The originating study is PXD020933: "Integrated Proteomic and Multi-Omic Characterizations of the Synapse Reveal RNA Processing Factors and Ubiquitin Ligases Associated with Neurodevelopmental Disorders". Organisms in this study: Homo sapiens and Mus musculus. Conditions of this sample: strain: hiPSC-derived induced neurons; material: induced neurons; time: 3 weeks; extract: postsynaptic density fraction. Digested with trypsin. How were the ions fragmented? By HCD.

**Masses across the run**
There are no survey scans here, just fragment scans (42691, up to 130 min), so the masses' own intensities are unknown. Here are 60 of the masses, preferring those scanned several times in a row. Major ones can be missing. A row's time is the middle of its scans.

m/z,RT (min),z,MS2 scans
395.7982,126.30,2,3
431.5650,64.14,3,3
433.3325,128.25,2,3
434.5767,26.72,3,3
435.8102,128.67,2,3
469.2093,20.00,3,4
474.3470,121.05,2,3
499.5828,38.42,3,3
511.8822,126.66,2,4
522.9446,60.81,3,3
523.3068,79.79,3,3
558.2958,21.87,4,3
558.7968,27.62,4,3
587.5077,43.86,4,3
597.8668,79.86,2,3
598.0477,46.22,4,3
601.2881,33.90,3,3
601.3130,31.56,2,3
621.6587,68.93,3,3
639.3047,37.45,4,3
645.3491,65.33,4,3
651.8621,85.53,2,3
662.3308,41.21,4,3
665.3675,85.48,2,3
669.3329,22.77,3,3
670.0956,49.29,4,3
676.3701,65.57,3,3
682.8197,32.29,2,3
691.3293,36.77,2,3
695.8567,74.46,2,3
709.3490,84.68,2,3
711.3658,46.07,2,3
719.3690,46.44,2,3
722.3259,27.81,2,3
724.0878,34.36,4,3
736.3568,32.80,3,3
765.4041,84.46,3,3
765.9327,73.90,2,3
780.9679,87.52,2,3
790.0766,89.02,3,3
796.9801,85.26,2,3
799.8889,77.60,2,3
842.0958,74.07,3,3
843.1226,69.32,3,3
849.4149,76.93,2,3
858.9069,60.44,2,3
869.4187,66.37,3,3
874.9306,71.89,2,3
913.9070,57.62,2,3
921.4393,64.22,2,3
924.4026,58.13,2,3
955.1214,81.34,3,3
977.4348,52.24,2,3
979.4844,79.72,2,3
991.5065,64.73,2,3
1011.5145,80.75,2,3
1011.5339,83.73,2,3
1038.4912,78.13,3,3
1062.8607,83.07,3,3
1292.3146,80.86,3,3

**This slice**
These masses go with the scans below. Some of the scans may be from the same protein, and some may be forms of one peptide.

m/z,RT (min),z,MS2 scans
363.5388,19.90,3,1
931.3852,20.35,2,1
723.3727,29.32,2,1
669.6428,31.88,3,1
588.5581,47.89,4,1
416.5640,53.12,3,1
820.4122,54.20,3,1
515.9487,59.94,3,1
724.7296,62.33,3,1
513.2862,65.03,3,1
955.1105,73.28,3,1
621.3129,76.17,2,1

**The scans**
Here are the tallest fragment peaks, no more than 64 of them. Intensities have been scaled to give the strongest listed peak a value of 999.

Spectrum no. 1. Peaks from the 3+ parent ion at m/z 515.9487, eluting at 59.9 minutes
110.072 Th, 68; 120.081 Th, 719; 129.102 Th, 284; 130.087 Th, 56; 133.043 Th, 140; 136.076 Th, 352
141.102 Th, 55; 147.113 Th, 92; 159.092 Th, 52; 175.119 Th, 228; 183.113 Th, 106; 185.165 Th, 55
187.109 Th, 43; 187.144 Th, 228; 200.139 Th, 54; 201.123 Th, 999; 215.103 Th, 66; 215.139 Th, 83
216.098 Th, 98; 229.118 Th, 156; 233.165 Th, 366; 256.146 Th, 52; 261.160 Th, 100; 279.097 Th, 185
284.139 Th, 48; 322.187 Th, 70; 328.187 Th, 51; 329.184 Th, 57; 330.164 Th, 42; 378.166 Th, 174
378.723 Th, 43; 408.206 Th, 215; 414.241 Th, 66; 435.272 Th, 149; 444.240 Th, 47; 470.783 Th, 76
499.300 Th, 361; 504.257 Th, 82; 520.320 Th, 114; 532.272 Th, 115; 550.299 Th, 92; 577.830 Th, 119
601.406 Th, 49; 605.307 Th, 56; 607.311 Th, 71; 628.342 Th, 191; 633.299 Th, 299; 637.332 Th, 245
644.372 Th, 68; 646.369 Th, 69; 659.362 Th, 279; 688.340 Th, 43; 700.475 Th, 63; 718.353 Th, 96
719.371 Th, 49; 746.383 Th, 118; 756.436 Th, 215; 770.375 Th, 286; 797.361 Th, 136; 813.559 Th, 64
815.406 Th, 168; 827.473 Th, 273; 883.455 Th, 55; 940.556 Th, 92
Peptide call: DLYDVLAKEPVQR
Confidence in the match: 0.99
Fragment ions:
mz,ion
136.076,imm(Y)
175.119,y1
201.123,a2
229.118,b2
328.187,int DVL
329.184,int AKE
378.166,int YDV
378.723,y6++
414.241,y7++
470.783,y8++
499.300,y4
520.320,y9++
577.830,y10++
628.342,y5
659.362,y11++
756.436,y6
827.473,y7
940.556,y8
Probable co-eluting peptide: ARFEELC(+57.02)SDLFR/3 at m/z 514.92, with y2 322.187, y3 435.272, b4 504.257, y4 550.299, b5 633.299, y5 637.332, b6 746.383, y6 797.361

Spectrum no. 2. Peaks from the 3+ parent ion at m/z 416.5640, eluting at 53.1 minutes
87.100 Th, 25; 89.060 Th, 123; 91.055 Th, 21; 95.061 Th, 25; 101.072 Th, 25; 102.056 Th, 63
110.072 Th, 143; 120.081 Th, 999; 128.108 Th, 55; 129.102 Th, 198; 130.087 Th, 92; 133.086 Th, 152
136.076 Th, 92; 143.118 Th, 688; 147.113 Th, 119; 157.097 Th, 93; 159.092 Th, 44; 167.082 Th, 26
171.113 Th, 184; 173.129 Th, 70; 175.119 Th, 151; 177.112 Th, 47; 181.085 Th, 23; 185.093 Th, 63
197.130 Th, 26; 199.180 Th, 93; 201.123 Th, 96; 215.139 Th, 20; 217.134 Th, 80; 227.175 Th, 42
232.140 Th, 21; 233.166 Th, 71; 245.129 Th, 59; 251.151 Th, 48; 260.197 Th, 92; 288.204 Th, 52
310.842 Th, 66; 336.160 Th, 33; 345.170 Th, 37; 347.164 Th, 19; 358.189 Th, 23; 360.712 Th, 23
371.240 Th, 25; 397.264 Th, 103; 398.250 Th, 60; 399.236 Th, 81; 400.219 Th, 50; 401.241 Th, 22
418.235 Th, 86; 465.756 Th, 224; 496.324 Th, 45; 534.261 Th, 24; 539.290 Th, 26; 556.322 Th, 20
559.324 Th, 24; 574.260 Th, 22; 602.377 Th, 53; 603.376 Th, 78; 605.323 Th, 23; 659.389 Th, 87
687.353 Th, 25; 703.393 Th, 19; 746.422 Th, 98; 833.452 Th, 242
Peptide call: GIFPSSYVHLK
Confidence in the match: 0.99
Fragment ions:
mz,ion
110.072,imm(H)
120.081,imm(F)
129.102,y1-H2O
130.087,y1-NH3
136.076,imm(Y)
143.118,a2
147.113,y1
157.097,int PS-CO
167.082,int PS-H2O
171.113,b2
185.093,int PS
217.134,int FP-CO
245.129,int FP
251.151,int HL
260.197,y2
310.842,y8+++
465.756,y8++
496.324,y4
539.290,y9++
659.389,y5
746.422,y6
833.452,y7

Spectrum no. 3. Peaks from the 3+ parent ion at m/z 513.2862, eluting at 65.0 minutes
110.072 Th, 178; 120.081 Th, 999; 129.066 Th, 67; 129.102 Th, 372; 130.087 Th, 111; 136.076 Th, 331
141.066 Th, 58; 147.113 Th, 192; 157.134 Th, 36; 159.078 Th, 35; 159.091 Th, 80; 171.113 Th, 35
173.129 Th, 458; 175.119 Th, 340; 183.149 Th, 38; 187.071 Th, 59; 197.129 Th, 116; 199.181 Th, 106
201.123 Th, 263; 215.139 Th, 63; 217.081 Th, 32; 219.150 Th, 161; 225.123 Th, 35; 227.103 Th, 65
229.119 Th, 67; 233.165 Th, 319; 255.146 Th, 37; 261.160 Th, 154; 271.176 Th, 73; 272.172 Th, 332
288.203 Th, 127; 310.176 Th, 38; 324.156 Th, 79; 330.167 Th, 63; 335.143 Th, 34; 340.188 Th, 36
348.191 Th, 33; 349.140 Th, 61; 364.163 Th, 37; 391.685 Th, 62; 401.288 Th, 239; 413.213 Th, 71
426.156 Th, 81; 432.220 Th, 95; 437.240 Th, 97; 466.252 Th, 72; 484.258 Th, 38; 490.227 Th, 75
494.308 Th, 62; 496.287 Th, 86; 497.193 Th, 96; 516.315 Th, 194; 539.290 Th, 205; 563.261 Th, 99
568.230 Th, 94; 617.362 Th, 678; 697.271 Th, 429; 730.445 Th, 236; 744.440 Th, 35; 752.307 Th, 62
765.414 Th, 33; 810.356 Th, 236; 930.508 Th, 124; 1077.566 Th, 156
Peptide call: SLFIFGEDNIVRK
Confidence in the match: 0.99
Fragment ions:
mz,ion
120.081,imm(F)
129.102,y1-H2O
130.087,y1-NH3
147.113,y1
173.129,a2
201.123,b2
348.191,b3
437.240,y7++
539.290,y9++
744.440,y6
930.508,y8
1077.566,y9
Probable co-eluting peptide: C(+57.02)QHAAEIITDLLR/3 at m/z 513.94, with y1 175.119, y2 288.203, y3 401.288, b3 426.156, b4 497.193, y4 516.315, b5 568.230, y5 617.362, b6 697.271, y6 730.445, b7 810.356

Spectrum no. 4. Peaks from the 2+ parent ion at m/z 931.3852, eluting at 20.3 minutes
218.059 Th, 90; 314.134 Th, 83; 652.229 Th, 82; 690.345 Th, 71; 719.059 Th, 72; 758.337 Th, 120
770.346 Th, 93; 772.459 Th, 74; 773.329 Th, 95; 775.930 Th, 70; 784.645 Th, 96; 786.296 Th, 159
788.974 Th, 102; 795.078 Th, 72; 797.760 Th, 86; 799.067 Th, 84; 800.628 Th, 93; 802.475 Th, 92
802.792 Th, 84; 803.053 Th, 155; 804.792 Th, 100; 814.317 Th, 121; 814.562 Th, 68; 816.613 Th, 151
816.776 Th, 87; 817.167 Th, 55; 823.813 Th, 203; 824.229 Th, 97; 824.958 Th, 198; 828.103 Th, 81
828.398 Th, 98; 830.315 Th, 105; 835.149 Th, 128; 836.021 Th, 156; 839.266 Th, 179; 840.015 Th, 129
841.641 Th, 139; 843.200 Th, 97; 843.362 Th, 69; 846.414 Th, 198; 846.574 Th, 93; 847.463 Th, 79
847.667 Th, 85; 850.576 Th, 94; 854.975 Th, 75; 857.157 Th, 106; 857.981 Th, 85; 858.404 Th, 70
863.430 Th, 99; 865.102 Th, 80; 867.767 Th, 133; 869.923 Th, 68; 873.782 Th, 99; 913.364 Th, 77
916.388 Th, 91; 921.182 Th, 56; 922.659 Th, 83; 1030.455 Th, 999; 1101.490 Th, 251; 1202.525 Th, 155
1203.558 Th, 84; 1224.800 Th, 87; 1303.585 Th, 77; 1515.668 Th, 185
Peptide call: GC(+57.02)EPDTTAPSGQNENER
Confidence in the match: 0.90
Fragment ions:
mz,ion
218.059,b2
314.134,int PDT
758.337,y14++
1030.455,y9
1101.490,y10
1303.585,y12
1515.668,y14

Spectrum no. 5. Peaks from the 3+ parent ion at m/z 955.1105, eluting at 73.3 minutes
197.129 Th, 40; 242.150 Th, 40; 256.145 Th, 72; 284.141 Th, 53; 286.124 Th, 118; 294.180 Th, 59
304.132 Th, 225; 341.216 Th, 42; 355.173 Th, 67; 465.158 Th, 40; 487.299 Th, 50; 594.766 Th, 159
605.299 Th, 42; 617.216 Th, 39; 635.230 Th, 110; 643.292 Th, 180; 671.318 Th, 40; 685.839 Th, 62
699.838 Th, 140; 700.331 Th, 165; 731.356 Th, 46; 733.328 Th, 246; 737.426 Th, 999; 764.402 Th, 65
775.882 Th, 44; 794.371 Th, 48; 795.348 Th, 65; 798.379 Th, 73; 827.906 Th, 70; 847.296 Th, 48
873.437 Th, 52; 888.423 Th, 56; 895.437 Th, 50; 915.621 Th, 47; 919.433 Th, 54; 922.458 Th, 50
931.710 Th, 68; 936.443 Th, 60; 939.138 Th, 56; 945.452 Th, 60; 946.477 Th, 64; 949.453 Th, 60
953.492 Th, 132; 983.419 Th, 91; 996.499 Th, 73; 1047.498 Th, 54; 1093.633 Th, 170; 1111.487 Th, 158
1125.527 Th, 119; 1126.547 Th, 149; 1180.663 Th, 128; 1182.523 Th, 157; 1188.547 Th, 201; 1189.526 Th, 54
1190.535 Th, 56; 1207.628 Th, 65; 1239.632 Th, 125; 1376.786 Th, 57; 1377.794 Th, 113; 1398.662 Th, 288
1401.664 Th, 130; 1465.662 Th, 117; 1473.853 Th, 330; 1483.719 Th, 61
Peptide call: C(+57.02)ILTWHHQ(-17.03)EPLPWAQSTGNQM(+15.99)SSR
Confidence in the match: 0.30
Also possible: something unlisted 0.70
Fragment ions:
mz,ion
304.132,y5-NH3++
594.766,b9++
643.292,b10++
671.318,int PWAQST
699.838,b11++
733.328,y13++
795.348,y7
983.419,y9
1111.487,y10
1182.523,y11
1188.547,b9
1398.662,b11
1401.664,y13-CH4SO
1465.662,y13

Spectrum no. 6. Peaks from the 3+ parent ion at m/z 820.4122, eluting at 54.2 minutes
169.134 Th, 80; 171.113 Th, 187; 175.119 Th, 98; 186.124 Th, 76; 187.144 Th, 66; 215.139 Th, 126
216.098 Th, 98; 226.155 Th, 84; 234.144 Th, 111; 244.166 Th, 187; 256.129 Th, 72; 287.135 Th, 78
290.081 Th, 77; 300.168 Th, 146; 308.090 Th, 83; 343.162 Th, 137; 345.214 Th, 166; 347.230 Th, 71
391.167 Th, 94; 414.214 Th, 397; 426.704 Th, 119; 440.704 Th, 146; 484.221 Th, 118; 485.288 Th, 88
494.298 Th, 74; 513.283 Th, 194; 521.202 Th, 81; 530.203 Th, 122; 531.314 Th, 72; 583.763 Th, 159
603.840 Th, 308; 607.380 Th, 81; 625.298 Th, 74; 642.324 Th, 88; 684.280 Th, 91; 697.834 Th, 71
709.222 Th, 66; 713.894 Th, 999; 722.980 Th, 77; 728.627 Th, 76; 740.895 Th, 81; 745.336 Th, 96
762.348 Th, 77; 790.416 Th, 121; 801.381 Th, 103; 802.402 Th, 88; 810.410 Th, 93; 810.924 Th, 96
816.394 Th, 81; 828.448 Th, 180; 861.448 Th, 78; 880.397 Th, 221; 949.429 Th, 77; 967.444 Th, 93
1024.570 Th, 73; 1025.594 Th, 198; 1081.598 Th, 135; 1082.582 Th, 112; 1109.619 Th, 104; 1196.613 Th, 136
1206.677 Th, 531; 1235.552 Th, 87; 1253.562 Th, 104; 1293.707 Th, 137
Peptide call: SM(+15.99)AHSPGPVSQASPGTSSAVLFLSK
Confidence in the match: 0.99
Fragment ions:
mz,ion
234.144,y2
256.129,int ASP
287.135,int SQA
343.162,int SPGT
345.214,y6-NH3++
347.230,y3
391.167,b8++
440.704,b9++
484.221,b10++
494.298,y4
530.203,b5
583.763,b12++
603.840,y12++
607.380,y5
684.280,b7
790.416,y16++
880.397,b9
949.429,b10-H2O
967.444,b10
1109.619,y11
1206.677,y12
1235.552,b13-H2O
1253.562,b13
1293.707,y13

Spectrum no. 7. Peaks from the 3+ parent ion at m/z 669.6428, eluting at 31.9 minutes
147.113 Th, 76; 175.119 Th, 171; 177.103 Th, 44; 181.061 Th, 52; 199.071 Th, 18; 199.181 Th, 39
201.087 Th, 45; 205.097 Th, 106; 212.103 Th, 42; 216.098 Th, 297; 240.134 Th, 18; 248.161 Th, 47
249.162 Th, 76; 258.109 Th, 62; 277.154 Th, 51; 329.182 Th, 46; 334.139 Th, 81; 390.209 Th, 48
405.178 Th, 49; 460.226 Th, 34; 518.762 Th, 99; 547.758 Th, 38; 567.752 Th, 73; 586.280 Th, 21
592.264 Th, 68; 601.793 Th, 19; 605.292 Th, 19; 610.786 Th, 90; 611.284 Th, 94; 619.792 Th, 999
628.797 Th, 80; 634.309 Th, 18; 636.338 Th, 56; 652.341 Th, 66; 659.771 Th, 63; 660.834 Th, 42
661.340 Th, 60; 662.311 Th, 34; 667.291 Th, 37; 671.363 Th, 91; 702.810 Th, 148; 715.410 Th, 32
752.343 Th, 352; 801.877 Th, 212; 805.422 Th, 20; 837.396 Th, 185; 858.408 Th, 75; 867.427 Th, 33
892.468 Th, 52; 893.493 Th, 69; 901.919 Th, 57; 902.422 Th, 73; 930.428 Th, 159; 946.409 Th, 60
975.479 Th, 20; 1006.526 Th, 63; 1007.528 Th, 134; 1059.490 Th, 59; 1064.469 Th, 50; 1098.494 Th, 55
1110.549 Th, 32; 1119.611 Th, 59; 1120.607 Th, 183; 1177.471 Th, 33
Peptide call: FGEAVVARPGSGDGDSDQSR
Confidence in the match: 0.99
Fragment ions:
mz,ion
175.119,y1
177.103,a2
205.097,b2
258.109,int GEA
334.139,b3
390.209,y3
405.178,b4
592.264,y5
667.291,y13++
702.810,y14++
752.343,y15++
801.877,y16++
837.396,y17++
901.919,y18++
902.422,y18++ isotope
930.428,y19++
1177.471,y12

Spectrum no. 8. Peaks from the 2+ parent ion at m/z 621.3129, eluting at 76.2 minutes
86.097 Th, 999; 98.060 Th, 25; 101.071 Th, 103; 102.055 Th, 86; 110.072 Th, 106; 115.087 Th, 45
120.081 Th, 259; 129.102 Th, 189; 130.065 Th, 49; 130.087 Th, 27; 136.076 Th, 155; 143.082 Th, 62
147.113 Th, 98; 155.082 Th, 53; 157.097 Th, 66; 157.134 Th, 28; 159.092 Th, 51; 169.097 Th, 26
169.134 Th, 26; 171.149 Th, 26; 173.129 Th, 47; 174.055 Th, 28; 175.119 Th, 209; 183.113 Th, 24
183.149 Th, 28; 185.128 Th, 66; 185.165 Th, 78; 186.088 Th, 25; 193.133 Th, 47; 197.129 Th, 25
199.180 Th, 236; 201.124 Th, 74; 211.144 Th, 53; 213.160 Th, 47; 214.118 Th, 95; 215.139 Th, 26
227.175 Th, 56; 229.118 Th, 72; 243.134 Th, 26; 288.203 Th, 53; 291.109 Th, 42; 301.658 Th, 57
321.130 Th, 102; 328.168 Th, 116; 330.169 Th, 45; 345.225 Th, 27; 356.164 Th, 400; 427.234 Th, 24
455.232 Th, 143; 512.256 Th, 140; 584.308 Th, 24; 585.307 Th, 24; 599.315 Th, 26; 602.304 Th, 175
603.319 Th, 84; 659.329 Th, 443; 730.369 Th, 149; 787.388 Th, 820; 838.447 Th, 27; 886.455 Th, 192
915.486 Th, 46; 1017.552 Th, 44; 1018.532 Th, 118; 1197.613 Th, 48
Peptide call: C(+39.99)LVVGAGPC(+57.02)GLR
Confidence in the match: 0.70
Also possible: something unlisted 0.30
Fragment ions:
mz,ion
86.097,imm(L/I)
129.102,int VG-CO
155.082,int GP
157.097,int VG
175.119,y1
185.165,int LV-CO
186.088,int GAG
213.160,int LV
288.203,y2
328.168,a3
330.169,y6++
345.225,y3
356.164,b3
455.232,b4
512.256,b5
602.304,y5
659.329,y6
730.369,y7
787.388,y8
886.455,y9

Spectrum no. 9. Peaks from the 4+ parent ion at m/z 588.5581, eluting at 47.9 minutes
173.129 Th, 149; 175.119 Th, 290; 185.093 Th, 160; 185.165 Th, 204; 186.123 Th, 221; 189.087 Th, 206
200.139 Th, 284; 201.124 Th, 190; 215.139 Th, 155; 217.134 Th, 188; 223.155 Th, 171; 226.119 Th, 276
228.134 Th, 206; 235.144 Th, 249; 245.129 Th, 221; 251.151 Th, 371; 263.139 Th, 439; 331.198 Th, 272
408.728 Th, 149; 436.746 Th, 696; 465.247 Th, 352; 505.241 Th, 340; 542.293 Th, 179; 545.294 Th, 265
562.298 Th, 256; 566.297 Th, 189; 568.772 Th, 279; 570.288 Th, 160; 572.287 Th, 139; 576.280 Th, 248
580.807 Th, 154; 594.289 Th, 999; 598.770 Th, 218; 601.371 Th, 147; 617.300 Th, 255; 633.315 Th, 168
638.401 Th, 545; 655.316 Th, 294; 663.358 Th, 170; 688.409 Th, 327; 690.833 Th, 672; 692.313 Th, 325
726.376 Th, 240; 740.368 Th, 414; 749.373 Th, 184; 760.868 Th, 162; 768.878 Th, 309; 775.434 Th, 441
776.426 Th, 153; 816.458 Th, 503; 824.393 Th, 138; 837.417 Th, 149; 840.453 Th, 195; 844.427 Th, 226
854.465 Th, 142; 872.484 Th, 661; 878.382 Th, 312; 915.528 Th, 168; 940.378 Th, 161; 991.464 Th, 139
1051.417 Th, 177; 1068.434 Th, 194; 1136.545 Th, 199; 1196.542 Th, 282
Peptide call: KGFGDPFSGKDPFVPSSAAKPSK
Confidence in the match: 0.99
Fragment ions:
mz,ion
186.123,b2
201.124,y6+++
331.198,y3
436.746,y9++
505.241,b5
542.293,int PSSAAK
568.772,b11++
601.371,y6
617.300,b12++
688.409,y7
690.833,b13++
740.368,b14++
749.373,b7
775.434,y8
854.465,y9-H2O
872.484,y9
1136.545,b11

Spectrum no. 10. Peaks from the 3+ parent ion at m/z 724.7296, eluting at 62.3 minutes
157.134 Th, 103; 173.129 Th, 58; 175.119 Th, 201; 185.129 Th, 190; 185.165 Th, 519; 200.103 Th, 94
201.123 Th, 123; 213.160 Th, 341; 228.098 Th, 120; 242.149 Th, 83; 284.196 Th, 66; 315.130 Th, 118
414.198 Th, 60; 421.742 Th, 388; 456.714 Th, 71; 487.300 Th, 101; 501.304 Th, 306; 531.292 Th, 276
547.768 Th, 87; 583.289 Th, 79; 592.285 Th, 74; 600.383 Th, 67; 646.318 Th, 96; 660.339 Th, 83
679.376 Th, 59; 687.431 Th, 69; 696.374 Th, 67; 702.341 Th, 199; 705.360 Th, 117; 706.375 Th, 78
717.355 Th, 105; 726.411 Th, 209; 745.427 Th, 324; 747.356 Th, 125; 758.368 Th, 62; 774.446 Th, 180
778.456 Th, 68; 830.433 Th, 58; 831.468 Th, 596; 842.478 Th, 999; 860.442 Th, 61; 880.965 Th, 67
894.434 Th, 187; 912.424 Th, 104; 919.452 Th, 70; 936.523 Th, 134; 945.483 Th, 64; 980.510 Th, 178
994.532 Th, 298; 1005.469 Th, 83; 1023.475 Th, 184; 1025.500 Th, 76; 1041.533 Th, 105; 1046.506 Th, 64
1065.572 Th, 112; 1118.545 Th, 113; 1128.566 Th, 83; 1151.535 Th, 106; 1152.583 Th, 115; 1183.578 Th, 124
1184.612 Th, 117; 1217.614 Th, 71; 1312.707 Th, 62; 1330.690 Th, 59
Peptide call: VLAQDVYAKDNLPPFPASVK
Confidence in the match: 0.90
Fragment ions:
mz,ion
185.165,a2
213.160,b2
242.149,y5-H2O++
284.196,b3
315.130,int AQD
414.198,int AQDV
421.742,y8++
501.304,y5
745.427,y7
842.478,y8
860.442,b8
880.965,y16++
980.510,y18++
1184.612,y11
1217.614,b11
1312.707,y12
1330.690,b12

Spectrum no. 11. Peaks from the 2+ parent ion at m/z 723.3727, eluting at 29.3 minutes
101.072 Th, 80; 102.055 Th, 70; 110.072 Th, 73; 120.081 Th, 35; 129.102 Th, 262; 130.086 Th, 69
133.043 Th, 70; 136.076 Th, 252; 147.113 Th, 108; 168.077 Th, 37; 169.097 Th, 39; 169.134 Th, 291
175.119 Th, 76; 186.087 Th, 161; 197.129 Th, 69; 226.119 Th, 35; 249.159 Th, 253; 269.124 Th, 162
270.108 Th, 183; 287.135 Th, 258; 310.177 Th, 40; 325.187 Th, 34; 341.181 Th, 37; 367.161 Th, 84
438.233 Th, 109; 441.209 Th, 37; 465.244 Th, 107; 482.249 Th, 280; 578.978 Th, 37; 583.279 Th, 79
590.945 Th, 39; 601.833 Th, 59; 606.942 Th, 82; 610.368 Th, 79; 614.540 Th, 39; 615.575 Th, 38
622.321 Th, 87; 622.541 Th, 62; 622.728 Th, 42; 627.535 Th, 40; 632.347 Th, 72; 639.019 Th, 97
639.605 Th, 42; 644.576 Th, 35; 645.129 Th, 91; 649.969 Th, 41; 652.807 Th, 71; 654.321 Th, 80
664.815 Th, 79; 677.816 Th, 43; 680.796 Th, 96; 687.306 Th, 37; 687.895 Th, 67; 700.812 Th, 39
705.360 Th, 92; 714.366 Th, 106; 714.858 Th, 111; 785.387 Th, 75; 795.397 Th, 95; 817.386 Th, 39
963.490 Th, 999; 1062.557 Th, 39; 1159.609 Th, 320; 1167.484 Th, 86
Peptide call: QGTPVPASGQAAAYK
Confidence in the match: 0.99
Fragment ions:
mz,ion
101.072,a1
129.102,y1-H2O
130.086,y1-NH3
136.076,imm(Y)
147.113,y1
168.077,b2-H2O
169.097,int PA
169.134,int PV-CO
186.087,b2
197.129,int PV
269.124,b3-H2O
270.108,b3-NH3
287.135,b3
310.177,y2
367.161,b4-NH3
441.209,int PASGQ
465.244,b5-H2O
482.249,y10++
622.321,y13-NH3++
714.366,prec-H2O++
714.858,prec-NH3++
795.397,b9
963.490,y10
1062.557,y11
1159.609,y12

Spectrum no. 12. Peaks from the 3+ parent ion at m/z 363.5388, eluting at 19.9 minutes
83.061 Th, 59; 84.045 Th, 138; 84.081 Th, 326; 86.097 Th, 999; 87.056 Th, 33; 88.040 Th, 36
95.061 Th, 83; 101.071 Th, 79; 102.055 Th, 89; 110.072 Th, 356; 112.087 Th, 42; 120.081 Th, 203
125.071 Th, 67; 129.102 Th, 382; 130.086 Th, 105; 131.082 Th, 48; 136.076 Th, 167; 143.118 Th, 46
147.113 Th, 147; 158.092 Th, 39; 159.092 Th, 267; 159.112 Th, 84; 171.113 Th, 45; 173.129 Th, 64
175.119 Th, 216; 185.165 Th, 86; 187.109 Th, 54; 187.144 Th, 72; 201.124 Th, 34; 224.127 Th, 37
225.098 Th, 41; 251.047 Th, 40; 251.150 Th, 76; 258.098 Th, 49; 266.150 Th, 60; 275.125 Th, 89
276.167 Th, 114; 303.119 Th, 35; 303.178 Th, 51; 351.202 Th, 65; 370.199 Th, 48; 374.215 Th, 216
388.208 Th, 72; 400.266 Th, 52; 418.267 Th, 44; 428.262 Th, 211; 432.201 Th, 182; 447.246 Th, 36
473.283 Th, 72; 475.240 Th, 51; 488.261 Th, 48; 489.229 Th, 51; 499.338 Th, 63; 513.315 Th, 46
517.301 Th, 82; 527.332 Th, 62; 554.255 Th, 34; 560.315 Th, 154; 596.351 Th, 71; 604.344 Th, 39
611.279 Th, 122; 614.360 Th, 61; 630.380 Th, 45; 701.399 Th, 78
Peptide call: IHHPWGTIK
Confidence in the match: 0.99
Fragment ions:
mz,ion
84.081,imm(K-NH3)
86.097,imm(L/I)
110.072,imm(H)
129.102,y1-H2O
130.086,y1-NH3
147.113,y1
159.092,imm(W)
201.124,y4-NH3++
251.150,b2
351.202,y6++
370.199,b3-H2O
388.208,b3
418.267,y4
488.261,y8++
604.344,y5
701.399,y6
Probable co-eluting peptide: RISAVSVAQR/3 at m/z 362.88, with y1 175.119, y2 303.178, y3 374.215, b4 428.262, y4 473.283, b5 527.332, y5 560.315, b6 614.360

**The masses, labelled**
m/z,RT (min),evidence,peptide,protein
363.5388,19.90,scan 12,IHHPWGTIK,TRIM36
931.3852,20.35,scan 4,GC(+57.02)EPDTTAPSGQNENER,CACNA1E
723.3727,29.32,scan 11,QGTPVPASGQAAAYK,CACNA1E
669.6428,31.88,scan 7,FGEAVVARPGSGDGDSDQSR,CACNA1E
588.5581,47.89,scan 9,KGFGDPFSGKDPFVPSSAAKPSK,EPS15L1
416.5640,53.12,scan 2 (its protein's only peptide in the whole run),GIFPSSYVHLK,DOCK4 (rests on one peptide)
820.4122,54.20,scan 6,SM(+15.99)AHSPGPVSQASPGTSSAVLFLSK,MICAL1
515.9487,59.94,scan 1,DLYDVLAKEPVQR,MICAL1
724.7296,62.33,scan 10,VLAQDVYAKDNLPPFPASVK,GPHN
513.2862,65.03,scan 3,SLFIFGEDNIVRK,CACNA1E
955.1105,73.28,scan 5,C(+57.02)ILTWHHQ(-17.03)EPLPWAQSTGNQM(+15.99)SSR (only a guess),"GPHN, if the peptide is right"
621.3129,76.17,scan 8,C(+39.99)LVVGAGPC(+57.02)GLR (uncertain),"MICAL1, if the peptide is right"

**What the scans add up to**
- Scans 1 and 6: 2 peptides of [F-actin]-monooxygenase MICAL1 (MICAL1, Q8TDZ2). These scans cover residues 481-493 and 613-637 of its 1067 residues. Scan 8 may belong here too.
- Scans 3, 4, 7 and 11: 4 peptides of Voltage-dependent R-type calcium channel subunit alpha-1E (CACNA1E, Q15878). These scans cover residues 4-23, 26-40, 68-80 and 1677-1693 of its 2313 residues.